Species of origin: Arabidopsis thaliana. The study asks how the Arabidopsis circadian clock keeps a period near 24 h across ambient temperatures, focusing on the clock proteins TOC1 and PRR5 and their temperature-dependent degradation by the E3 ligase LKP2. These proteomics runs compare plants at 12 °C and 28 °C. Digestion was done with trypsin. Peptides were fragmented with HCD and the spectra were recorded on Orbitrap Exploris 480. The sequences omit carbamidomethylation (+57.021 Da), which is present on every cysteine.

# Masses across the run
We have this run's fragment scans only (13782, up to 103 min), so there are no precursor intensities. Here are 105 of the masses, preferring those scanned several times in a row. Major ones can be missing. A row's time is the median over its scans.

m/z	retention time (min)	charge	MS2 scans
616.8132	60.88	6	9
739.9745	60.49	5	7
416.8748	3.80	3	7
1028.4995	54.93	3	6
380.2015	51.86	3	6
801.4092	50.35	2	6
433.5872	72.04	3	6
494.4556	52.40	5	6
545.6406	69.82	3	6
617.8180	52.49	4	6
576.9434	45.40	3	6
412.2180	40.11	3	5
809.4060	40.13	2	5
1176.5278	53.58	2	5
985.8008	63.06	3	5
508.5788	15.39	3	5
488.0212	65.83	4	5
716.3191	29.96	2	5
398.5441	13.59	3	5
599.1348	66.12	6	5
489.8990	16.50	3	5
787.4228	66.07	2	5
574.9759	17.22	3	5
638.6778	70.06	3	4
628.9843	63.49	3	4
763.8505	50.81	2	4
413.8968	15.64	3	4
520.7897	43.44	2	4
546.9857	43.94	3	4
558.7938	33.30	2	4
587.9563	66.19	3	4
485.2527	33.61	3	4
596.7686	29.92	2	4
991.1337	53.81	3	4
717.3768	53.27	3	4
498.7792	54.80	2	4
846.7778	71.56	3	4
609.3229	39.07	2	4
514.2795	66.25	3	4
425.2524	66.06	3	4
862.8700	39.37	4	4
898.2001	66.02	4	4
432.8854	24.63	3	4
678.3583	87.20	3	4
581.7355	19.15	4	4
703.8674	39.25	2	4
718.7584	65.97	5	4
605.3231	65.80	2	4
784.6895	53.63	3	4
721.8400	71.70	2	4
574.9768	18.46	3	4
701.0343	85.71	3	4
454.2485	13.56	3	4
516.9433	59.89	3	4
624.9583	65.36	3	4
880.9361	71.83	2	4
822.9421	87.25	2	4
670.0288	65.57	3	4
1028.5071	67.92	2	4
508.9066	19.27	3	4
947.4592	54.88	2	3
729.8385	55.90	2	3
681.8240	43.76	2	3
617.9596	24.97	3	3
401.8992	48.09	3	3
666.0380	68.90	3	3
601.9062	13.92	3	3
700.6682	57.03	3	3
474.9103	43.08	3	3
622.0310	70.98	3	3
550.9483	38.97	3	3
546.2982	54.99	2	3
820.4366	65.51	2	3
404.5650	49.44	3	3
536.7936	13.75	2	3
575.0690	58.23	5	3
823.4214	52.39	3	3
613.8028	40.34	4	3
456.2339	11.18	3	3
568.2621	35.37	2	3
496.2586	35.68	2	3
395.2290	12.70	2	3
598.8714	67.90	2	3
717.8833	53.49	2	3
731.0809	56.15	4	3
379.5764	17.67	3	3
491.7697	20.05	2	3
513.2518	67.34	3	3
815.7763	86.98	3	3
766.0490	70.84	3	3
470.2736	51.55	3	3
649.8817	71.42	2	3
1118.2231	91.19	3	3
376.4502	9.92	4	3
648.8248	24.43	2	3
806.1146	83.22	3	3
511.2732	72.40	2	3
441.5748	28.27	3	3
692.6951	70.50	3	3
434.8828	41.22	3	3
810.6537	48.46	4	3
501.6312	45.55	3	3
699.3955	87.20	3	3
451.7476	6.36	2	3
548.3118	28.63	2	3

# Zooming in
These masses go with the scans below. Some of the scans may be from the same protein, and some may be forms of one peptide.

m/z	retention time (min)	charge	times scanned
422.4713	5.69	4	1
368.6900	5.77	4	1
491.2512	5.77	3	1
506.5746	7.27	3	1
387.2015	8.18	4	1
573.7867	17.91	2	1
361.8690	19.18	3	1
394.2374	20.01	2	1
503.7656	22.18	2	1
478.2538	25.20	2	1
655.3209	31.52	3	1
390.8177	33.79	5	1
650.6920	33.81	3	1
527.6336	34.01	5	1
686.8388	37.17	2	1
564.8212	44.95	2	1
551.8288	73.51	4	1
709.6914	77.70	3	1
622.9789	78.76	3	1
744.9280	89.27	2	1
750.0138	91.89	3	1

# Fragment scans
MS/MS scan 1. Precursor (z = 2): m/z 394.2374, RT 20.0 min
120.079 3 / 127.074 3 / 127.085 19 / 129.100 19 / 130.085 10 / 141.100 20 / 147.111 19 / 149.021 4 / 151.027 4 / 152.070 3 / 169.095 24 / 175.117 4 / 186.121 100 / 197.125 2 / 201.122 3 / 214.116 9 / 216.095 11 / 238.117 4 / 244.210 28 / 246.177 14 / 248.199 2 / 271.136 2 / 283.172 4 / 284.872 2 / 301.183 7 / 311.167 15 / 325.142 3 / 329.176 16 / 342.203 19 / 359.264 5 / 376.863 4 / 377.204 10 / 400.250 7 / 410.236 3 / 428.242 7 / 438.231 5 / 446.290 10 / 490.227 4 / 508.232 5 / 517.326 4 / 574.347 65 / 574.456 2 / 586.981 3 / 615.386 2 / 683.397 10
Best candidate: NVGASLVK
Confidence: 99%
Protein: Chaperonin CPN60, mitochondrial (CPN60, P29197) (or a close relative)
Fragment annotation: y1+ 147.111, y2+ 246.177, y3+ 359.264, y4+ 446.290, y5+ 517.326, y6+ 574.347, b2+ 214.116, b3+ 271.136, y1-H2O+ 129.100, y1-NH3+ 130.085, b4-NH3+ 325.142, a2+ 186.121, int(SL) 201.122, int(GAS) 216.095, int(GASL) 329.176

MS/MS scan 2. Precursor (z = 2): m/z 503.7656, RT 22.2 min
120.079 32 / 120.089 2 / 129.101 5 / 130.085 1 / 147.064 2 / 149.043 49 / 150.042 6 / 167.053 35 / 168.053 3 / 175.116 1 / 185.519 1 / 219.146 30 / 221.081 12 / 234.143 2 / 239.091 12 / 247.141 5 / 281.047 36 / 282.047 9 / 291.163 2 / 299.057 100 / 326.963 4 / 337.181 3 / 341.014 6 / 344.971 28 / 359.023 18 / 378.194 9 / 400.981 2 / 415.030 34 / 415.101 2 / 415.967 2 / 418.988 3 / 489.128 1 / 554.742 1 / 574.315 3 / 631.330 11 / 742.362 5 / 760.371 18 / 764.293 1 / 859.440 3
Best candidate: FVEGPVSGSK
Confidence: 99%
Protein: Glyoxylate/succinic semialdehyde reductase 1 (GLYR1, Q9LSV0)
Fragment annotation: y2+ 234.143, y3+ 291.163, y4+ 378.194, y6+ 574.315, y7+ 631.330, y8+ 760.371, y9+ 859.440, b2+ 247.141, y1-H2O+ 129.101, y1-NH3+ 130.085, y8-H2O+ 742.362, a2+ 219.146, imm F 120.079

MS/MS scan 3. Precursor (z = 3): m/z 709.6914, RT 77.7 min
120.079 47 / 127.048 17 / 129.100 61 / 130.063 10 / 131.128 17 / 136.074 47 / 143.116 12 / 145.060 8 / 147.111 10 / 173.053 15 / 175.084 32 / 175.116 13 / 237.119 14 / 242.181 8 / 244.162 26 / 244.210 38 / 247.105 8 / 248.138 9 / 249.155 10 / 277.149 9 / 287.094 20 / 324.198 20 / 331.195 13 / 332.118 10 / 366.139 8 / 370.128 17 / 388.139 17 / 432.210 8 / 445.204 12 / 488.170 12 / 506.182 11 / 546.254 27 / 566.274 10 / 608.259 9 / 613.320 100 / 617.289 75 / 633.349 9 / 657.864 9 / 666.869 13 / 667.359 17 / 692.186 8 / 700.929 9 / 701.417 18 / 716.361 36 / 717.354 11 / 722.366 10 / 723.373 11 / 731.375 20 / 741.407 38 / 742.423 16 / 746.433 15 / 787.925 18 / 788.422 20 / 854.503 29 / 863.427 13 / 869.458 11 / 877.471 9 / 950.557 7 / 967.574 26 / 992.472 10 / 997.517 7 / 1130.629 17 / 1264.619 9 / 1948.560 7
Best candidate: IKDYLLMEEEFVANQER
Confidence: 90%
Protein: 26S proteasome regulatory subunit 4 homolog A (RPT2A, Q9SZD4) (or a close relative)
Fragment annotation: y1+ 175.116, y3+ 432.210, y4+ 546.254, y5+ 617.289, y6+ 716.361, y7+ 863.427, y8+ 992.472, b2+ 242.181, b5+ 633.349, b6+ 746.433, b7+ 877.471, imm F 120.079, imm Y 136.074

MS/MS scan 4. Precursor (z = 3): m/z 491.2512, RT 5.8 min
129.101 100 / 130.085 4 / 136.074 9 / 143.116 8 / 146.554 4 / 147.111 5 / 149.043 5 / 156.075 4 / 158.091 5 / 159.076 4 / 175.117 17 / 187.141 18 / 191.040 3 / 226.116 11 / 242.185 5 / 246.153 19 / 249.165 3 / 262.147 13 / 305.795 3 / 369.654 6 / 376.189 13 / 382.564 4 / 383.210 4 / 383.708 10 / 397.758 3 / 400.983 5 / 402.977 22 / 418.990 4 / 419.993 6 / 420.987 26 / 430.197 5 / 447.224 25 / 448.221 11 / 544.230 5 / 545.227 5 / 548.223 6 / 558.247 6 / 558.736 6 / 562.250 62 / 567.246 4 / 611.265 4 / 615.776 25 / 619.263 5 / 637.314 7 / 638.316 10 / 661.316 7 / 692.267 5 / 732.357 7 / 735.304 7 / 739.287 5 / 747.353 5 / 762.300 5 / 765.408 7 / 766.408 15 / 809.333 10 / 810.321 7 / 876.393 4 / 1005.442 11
Best candidate: LKPQEEKAEEDR
Confidence: 99%
Protein: 26S proteasome regulatory subunit 4 homolog A (RPT2A, Q9SZD4) (or a close relative)
Fragment annotation: y1+ 175.117, y4+ 548.223, y5+ 619.263, y6+ 747.353, y7+ 876.393, y8+ 1005.442, y9++ 567.246, y10++ 615.776, b2+ 242.185, y1-NH3+ 158.091, y9-H2O++ 558.247, y9-NH3++ 558.736

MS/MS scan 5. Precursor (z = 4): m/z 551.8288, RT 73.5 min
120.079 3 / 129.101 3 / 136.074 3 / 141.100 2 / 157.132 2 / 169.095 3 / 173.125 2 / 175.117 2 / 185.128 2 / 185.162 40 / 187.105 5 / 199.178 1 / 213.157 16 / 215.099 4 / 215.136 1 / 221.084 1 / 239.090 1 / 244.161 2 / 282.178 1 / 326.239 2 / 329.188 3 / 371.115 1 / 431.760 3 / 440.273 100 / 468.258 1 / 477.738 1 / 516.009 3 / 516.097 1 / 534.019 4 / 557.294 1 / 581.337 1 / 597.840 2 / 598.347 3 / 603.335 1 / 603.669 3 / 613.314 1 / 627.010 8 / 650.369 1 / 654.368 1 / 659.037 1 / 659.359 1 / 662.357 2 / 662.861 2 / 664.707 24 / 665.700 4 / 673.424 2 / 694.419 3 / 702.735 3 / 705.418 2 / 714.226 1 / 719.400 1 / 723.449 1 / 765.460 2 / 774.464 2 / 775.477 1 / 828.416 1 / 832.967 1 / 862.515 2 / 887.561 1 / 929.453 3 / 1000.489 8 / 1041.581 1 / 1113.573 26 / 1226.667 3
Best candidate: VILATNRIESLDPALLRPGR
Confidence: 90%
Protein: 26S proteasome regulatory subunit 4 homolog A (RPT2A, Q9SZD4) (or a close relative)
Fragment annotation: y1+ 175.117, y3+ 329.188, y8++ 440.273, y11++ 597.840, y12++ 662.357, y16+++ 603.335, y17+++ 627.010, y18+++ 664.707, b2+ 213.157, b3+ 326.239, y4-NH3+ 468.258, y5-NH3+ 581.337, y6-NH3+ 694.419, y7-NH3+ 765.460, y8-NH3+ 862.515, y8-NH3++ 431.760, a2+ 185.162, int(PA-CO) 141.100, int(LA-CO) 157.132, int(PA) 169.095, int(LA) 185.128, int(PAL) 282.178, y11++ isotope 598.347, y12++ isotope 662.861

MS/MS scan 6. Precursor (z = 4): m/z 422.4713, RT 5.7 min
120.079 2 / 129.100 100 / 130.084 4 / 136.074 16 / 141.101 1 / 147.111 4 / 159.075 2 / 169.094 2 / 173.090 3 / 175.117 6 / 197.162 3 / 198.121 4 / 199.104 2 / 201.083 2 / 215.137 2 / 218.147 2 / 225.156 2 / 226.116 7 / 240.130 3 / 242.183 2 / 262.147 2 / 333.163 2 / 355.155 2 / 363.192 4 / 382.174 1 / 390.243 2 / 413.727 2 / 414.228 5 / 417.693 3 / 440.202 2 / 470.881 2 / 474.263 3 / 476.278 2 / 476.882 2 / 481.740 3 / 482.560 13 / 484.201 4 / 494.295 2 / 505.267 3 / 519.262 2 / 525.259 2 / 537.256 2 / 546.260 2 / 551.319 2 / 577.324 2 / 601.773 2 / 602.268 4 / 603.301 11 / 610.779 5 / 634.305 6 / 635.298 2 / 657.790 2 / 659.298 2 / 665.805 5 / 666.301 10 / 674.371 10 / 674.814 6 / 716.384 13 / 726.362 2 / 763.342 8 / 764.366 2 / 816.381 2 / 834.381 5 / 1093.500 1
Against scan 4, this peptide measures about 215.12 Da heavier. The peaks in common include scan 4's b2+. Moved by the same mass, divided by the ion's charge: scan 4's y1+ to 390.243 (y3+ here), y4+ to 763.342 (y6+ here), y5+ to 834.381 (y7+ here), y9++ to 674.814 (y11++ here).
Best candidate: LKPQEEKAEEDRSK
Confidence: 99%
Protein: 26S proteasome regulatory subunit 4 homolog A (RPT2A, Q9SZD4) (or a close relative)
Fragment annotation: y1+ 147.111, y3+ 390.243, y4+ 505.267, y4+++ 169.094, y5+ 634.305, y6+ 763.342, y6++ 382.174, y7+ 834.381, y7++ 417.693, y8++ 481.740, y9++ 546.260, y10++ 610.779, y11++ 674.814, y12+++ 482.560, y13+++ 525.259, b2+ 242.183, b6++ 363.192, y1-H2O+ 129.100, y1-NH3+ 130.084, y7-H2O+ 816.381, y9-H2O++ 537.256, y10-H2O++ 601.773, y10-NH3++ 602.268, y11-H2O++ 665.805, y11-NH3++ 666.301, b2-NH3+ 225.156, int(PQE) 355.155, int(PQEE) 484.201

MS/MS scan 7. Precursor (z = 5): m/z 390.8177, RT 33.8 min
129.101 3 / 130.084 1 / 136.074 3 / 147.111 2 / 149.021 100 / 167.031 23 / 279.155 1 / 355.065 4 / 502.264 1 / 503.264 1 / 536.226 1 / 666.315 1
Best candidate: VKEGDHIIIGQCRPLSK
Confidence: 40%
Next best: VKEGDHLIIGQCRPLSK [15%]
Protein: Small ribosomal subunit protein uS17z (RPS11A, P16181), if the peptide is right
Fragment annotation (first sequence): y1+ 147.111, b6+ 666.315, y1-H2O+ 129.101, y1-NH3+ 130.084

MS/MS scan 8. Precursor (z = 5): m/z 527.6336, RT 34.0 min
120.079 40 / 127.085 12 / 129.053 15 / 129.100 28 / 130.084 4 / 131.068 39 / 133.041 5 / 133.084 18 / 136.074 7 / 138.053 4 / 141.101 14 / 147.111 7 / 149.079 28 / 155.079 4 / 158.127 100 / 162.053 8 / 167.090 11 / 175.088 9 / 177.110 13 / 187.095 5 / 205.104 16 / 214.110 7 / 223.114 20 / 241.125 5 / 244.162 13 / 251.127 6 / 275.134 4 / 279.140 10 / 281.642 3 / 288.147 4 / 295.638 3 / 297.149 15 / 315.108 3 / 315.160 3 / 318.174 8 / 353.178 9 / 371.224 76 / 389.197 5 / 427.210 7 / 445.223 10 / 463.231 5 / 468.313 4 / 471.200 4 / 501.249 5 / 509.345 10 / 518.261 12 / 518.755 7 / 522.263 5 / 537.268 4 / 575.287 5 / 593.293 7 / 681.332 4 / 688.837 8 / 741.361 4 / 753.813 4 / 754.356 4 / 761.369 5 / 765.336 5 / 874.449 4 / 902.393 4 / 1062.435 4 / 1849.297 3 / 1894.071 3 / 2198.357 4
Best candidate: FKGPCVSTHNCANVCHNEGFGGGK
Confidence: 90%
Protein: Defensin-like protein 1 (PDF2.3, Q9ZUL7)
Fragment annotation: y1+ 147.111, y4+ 318.174, y6+ 522.263, y8+ 765.336, y9+ 902.393, y10+ 1062.435, y14++ 753.813, b5++ 295.638, y1-H2O+ 129.100, y1-NH3+ 130.084, imm F 120.079, imm C(cam) 133.041

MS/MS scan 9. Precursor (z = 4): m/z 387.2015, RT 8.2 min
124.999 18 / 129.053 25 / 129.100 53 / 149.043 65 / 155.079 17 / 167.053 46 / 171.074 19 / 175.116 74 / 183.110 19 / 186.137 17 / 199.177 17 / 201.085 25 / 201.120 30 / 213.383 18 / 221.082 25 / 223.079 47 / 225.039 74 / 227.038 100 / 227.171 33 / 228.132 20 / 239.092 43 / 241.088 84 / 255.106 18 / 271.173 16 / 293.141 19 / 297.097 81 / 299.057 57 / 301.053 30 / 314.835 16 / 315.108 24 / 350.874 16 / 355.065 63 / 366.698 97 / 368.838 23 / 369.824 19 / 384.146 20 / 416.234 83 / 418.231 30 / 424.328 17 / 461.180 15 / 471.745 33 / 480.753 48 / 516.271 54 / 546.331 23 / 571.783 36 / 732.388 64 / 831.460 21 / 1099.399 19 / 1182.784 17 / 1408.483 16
Best candidate: IGGASEAEVGEKKDR
Confidence: 99%
Protein: Chaperonin CPN60, mitochondrial (CPN60, P29197)
Fragment annotation: y1+ 175.116, y3+ 418.231, y4+ 546.331, y6+ 732.388, y6++ 366.698, y7+ 831.460, y7++ 416.234, y8++ 480.753, y9++ 516.271, b3+ 228.132, y8-H2O++ 471.745, y10-H2O++ 571.783

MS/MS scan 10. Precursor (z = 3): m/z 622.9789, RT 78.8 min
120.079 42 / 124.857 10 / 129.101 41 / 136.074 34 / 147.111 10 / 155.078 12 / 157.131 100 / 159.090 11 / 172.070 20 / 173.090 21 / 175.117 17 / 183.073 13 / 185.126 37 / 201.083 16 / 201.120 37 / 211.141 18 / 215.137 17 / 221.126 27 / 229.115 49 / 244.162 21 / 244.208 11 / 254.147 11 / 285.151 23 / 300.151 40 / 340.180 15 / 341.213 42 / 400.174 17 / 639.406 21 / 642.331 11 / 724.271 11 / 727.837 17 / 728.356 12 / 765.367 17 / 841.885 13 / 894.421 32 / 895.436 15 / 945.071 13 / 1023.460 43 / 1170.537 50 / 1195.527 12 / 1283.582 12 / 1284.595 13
Best candidate: ALDLGNLFEEEEGFKR
Confidence: 90%
Protein: CBL-interacting serine/threonine-protein kinase 26 (CIPK26, Q84VQ3)
Fragment annotation: y1+ 175.117, y4++ 254.147, y6+ 765.367, y7+ 894.421, y8+ 1023.460, y9+ 1170.537, y12++ 727.837, y14++ 841.885, b2+ 185.126, b3+ 300.151, a2+ 157.131, int(LGN) 285.151, imm F 120.079

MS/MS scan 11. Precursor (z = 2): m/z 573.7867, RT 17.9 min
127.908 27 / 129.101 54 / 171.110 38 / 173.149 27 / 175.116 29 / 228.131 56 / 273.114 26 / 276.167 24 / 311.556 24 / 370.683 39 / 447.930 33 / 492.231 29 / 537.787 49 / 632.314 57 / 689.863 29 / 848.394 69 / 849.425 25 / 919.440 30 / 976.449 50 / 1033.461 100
Best candidate: IGGASEAEVGEK
Confidence: 90%
Protein: Chaperonin CPN60, mitochondrial (CPN60, P29197)
Fragment annotation: y6+ 632.314, y8+ 848.394, y10+ 976.449, y11+ 1033.461, b2+ 171.110, b3+ 228.131, y1-H2O+ 129.101, int(GGAS) 273.114

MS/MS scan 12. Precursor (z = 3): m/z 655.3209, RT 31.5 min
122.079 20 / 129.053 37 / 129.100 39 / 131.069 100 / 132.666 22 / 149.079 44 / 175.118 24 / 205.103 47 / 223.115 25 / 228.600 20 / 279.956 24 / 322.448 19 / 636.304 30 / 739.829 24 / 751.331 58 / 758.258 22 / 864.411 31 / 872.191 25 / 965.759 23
Best candidate: unassigned

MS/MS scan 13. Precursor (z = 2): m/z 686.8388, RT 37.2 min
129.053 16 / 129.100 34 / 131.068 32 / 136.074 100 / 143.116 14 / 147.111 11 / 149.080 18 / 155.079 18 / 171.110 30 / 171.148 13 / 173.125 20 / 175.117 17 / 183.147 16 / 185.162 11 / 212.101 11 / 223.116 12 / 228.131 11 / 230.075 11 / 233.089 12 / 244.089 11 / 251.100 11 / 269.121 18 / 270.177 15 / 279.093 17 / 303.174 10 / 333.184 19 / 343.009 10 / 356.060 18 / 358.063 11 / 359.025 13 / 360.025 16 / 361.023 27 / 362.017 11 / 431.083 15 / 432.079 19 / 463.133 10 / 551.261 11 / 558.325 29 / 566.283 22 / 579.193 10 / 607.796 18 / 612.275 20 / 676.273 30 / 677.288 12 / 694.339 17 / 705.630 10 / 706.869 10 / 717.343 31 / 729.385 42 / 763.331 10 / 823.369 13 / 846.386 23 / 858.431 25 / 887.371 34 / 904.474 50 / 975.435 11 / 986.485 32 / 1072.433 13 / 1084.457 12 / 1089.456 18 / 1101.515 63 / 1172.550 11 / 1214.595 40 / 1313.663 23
Best candidate: LGINEEGDEIQR
Confidence: 90%
Protein: Putative calcium-transporting ATPase 13, plasma membrane-type (ACA13, Q9LIK7)
Fragment annotation: y1+ 175.117, y2+ 303.174, y6+ 717.343, y7+ 846.386, y8+ 975.435, b2+ 171.110, y9-NH3+ 1072.433, a2+ 143.116
Probably mixed in: RSGGGM[Oxidation]GGPGGPGNPLQFGQSK [z=3] - y1+ 147.111, y5+ 566.283, b8+ 676.273, b11+ 887.371, y8+ 904.474

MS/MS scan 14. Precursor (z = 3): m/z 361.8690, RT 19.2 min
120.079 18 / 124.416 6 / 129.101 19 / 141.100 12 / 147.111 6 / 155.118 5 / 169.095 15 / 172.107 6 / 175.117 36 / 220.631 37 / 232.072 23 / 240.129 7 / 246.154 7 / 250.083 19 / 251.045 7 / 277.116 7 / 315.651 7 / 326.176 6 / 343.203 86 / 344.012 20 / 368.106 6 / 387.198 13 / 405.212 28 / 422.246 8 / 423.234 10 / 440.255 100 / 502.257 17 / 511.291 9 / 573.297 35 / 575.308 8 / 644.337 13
Best candidate: KFEPAAPPAR
Confidence: 99%
Protein: 26S proteasome regulatory subunit 4 homolog A (RPT2A, Q9SZD4) (or a close relative)
Fragment annotation: y1+ 175.117, y2+ 246.154, y3+ 343.203, y3++ 172.107, y4+ 440.255, y4++ 220.631, y5+ 511.291, b3+ 405.212, b4+ 502.257, b5+ 573.297, b6+ 644.337, y3-NH3+ 326.176, y4-H2O+ 422.246, y4-NH3+ 423.234, b3-H2O+ 387.198, int(PA-CO) 141.100, int(PA) 169.095, int(PAA) 240.129, int(FE) 277.116, imm F 120.079

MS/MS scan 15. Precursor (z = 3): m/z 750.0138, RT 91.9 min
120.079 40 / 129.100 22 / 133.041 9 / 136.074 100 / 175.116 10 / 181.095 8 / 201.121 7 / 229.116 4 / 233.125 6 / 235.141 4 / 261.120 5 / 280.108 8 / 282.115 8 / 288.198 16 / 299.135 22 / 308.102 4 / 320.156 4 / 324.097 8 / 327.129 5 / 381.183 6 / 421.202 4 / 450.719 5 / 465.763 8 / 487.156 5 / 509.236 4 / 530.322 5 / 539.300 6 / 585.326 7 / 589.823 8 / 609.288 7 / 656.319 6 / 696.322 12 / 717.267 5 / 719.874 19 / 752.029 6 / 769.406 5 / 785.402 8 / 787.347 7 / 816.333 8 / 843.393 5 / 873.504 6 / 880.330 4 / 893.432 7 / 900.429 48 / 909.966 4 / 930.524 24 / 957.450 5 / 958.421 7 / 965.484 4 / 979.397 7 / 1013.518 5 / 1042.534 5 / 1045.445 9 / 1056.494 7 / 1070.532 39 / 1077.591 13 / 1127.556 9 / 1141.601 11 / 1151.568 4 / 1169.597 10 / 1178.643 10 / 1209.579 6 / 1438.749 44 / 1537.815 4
Best candidate: KYEPLFDYFSDFSSEAFR
Confidence: 99%
Protein: Isoleucine--tRNA ligase, cytoplasmic (At4g10320, F4JLM5)
Fragment annotation: y1+ 175.116, y5+ 609.288, y6+ 696.322, y7+ 843.393, y8+ 958.421, y9+ 1045.445, b3+ 421.202, b7+ 893.432, b8+ 1056.494, imm F 120.079, imm Y 136.074

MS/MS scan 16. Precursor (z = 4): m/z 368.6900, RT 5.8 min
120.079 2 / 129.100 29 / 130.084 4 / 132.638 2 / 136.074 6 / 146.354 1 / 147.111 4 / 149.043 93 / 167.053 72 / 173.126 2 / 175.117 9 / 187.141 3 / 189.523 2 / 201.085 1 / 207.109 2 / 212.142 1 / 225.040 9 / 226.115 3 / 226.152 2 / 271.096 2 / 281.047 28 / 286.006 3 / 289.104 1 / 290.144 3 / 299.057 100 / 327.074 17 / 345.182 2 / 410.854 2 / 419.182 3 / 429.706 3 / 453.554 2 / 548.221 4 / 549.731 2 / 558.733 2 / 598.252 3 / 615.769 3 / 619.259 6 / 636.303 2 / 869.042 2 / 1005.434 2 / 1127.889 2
The same neutral mass as scan 4, in a different charge state and at about the same time. Shared peaks include that scan's y1+, y4+, y5+, y8+ and y10++.
Best candidate: LKPQEEKAEEDR
Confidence: 90%
Protein: 26S proteasome regulatory subunit 4 homolog A (RPT2A, Q9SZD4) (or a close relative)
Fragment annotation: y1+ 175.117, y2+ 290.144, y3+ 419.182, y4+ 548.221, y5+ 619.259, y8+ 1005.434, y10++ 615.769, y10+++ 410.854, y11+++ 453.554, y7-H2O++ 429.706, y9-NH3++ 558.733

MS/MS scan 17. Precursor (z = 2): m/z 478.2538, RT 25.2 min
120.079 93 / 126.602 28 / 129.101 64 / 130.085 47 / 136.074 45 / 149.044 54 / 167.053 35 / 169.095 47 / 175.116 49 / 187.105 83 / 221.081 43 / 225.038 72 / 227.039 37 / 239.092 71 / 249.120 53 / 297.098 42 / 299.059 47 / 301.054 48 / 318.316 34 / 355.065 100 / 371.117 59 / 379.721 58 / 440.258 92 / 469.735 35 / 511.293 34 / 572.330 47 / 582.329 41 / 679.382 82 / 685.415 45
Compared with scan 14, the neutral mass is about 128.09 Da lighter. Shared peaks include scan 14's y1+, y4+ and y5+.
Best candidate: FEPAAPPAR
Confidence: 99%
Protein: 26S proteasome regulatory subunit 4 homolog A (RPT2A, Q9SZD4) (or a close relative)
Fragment annotation: y1+ 175.116, y4+ 440.258, y5+ 511.293, y6+ 582.329, y7+ 679.382, a2+ 249.120, parent-NH3++ 469.735, imm F 120.079

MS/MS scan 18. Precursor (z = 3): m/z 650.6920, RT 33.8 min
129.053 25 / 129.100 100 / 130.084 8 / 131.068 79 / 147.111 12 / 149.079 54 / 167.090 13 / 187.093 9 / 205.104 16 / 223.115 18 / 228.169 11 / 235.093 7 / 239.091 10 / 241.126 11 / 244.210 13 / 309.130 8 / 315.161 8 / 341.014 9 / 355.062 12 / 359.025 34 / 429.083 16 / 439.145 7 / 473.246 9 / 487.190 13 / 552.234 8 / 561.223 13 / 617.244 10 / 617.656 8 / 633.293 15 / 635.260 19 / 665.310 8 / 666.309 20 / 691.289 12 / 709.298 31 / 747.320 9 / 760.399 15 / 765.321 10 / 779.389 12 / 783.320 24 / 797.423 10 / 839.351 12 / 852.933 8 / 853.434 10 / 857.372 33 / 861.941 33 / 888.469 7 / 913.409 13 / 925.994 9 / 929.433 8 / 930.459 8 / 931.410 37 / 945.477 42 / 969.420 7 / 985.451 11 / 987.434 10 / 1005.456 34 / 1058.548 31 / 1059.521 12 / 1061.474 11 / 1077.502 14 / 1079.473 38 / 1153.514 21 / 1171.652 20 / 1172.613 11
Best candidate: VKEGDHIIIGQCRPLSK
Confidence: 70%
Next best: VKEGDHLIIGQCRPLSK [30%]
Protein: Small ribosomal subunit protein uS17z (RPS11A, P16181)
Fragment annotation (first sequence): y1+ 147.111, y6+ 760.399, y7+ 888.469, y8+ 945.477, y8++ 473.246, y9+ 1058.548, y10+ 1171.652, y14++ 797.423, y15++ 861.941, y16++ 925.994, b2+ 228.169, b6+ 666.309, b7+ 779.389, y1-H2O+ 129.100, y1-NH3+ 130.084, y15-H2O++ 852.933, y15-NH3++ 853.434, b11-H2O+ 1172.613

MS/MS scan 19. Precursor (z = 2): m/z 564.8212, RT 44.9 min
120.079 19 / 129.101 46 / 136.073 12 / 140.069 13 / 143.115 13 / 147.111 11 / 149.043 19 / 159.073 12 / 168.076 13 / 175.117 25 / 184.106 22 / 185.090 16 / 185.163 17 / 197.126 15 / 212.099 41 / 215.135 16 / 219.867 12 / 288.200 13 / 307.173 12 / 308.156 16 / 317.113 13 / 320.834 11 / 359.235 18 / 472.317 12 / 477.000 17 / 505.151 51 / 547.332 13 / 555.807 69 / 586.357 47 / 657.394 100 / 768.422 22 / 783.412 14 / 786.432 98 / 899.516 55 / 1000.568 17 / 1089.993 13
Best candidate: QTIEANLALR
Confidence: 99%
Protein: ATP synthase epsilon chain, chloroplastic (atpE, P09468)
Fragment annotation: y1+ 175.117, y2+ 288.200, y3+ 359.235, y4+ 472.317, y5+ 586.357, y6+ 657.394, y7+ 786.432, y8+ 899.516, y9+ 1000.568, y7-H2O+ 768.422, b2-H2O+ 212.099, parent-H2O++ 555.807, int(TI-H2O) 197.126, int(TI) 215.135

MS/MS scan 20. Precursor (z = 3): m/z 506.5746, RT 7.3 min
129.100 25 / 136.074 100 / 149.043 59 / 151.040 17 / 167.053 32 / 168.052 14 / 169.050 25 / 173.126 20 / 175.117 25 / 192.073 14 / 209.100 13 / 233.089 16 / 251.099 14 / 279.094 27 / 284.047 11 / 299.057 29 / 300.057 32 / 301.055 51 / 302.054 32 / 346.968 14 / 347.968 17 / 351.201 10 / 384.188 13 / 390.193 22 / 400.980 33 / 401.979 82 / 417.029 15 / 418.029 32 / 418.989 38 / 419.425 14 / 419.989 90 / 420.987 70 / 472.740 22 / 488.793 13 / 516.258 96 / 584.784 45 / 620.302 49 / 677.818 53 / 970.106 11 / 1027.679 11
Best candidate: YDAHSGGEREIQR
Confidence: 99%
Protein: 26S proteasome regulatory subunit 4 homolog A (RPT2A, Q9SZD4)
Fragment annotation: y1+ 175.117, y5++ 351.201, y8++ 472.740, y9++ 516.258, y10++ 584.784, y10+++ 390.193, y11++ 620.302, y12++ 677.818, b2+ 279.094, a2+ 251.099, imm Y 136.074

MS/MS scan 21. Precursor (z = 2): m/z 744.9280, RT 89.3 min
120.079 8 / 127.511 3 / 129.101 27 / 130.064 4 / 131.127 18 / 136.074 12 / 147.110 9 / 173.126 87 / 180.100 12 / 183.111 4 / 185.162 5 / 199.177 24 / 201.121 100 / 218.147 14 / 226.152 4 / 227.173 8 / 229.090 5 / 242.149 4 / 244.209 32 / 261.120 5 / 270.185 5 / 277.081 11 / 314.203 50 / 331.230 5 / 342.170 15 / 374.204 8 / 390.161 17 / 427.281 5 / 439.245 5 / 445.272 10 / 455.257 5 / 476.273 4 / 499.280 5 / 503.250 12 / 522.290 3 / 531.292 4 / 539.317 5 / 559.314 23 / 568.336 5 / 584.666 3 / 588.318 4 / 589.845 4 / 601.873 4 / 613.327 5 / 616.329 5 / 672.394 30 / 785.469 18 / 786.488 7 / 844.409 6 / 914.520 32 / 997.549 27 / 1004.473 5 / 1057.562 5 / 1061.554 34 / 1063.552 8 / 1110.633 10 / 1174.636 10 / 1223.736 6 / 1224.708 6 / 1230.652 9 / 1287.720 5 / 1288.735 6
Best candidate: TVLIM[Oxidation]ELINNIAK via the M+1 peak
Confidence: 90%
Protein: ATP synthase subunit beta, chloroplastic (atpB, P19366)
Fragment annotation: y1+ 147.110, y2+ 218.147, y3+ 331.230, y4+ 445.272, y5+ 559.314, y6+ 672.394, y8+ 914.520, y9+ 1061.554, y10+ 1174.636, y11+ 1287.720, b2+ 201.121, b3+ 314.203, y1-H2O+ 129.101, y9-CH4SO+ 997.549, y10-CH4SO+ 1110.633, b2-H2O+ 183.111, a2+ 173.126, int(LI-CO) 199.177, int(LI) 227.173, int(NN) 229.090, int(M[Oxidation]E) 277.081, int(LIM[Oxidation]) 374.204, int(IM[Oxidation]E) 390.161, int(LINN) 455.257, int(LIM[Oxidation]E) 503.250, y11+ isotope 1288.735

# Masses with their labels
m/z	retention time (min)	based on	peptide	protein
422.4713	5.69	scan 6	LKPQEEKAEEDRSK	RPT2A (or a close relative)
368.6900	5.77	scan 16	LKPQEEKAEEDR	RPT2A (or a close relative)
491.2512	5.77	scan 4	LKPQEEKAEEDR	RPT2A (or a close relative)
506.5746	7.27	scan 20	YDAHSGGEREIQR	RPT2A
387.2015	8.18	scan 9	IGGASEAEVGEKKDR	CPN60
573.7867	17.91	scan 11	IGGASEAEVGEK	CPN60
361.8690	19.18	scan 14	KFEPAAPPAR	RPT2A (or a close relative)
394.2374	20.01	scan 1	NVGASLVK	CPN60 (or a close relative)
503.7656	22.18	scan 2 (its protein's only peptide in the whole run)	FVEGPVSGSK	GLYR1 (rests on one peptide)
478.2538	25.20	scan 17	FEPAAPPAR	RPT2A (or a close relative)
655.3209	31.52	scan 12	unknown	-
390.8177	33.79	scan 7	VKEGDHIIIGQCRPLSK (only a guess)	RPS11A, if the peptide is right
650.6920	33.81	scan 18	VKEGDHIIIGQCRPLSK (I or L uncertain)	RPS11A
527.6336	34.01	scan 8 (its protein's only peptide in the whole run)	FKGPCVSTHNCANVCHNEGFGGGK	PDF2.3 (rests on one peptide)
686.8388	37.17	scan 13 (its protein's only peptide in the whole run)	LGINEEGDEIQR	ACA13 (rests on one peptide)
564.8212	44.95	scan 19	QTIEANLALR	atpE
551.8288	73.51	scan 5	VILATNRIESLDPALLRPGR	RPT2A (or a close relative)
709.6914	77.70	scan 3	IKDYLLMEEEFVANQER	RPT2A (or a close relative)
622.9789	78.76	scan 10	ALDLGNLFEEEEGFKR	CIPK26
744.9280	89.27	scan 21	TVLIM[Oxidation]ELINNIAK via the M+1 peak	atpB
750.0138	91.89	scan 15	KYEPLFDYFSDFSSEAFR	At4g10320

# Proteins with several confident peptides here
- Scans 1, 9 and 11: 3 peptides of Chaperonin CPN60, mitochondrial (CPN60, P29197). These scans cover residues 98-105 and 411-425 of its 577 residues. 1 of the peptides could also come from a close relative.
- Scans 3, 4, 5, 6, 14, 16, 17 and 20: 7 peptides of 26S proteasome regulatory subunit 4 homolog A (RPT2A, Q9SZD4). These scans cover residues 26-35, 71-101, 298-310 and 330-349 of its 443 residues. 6 of the peptides could also come from a close relative.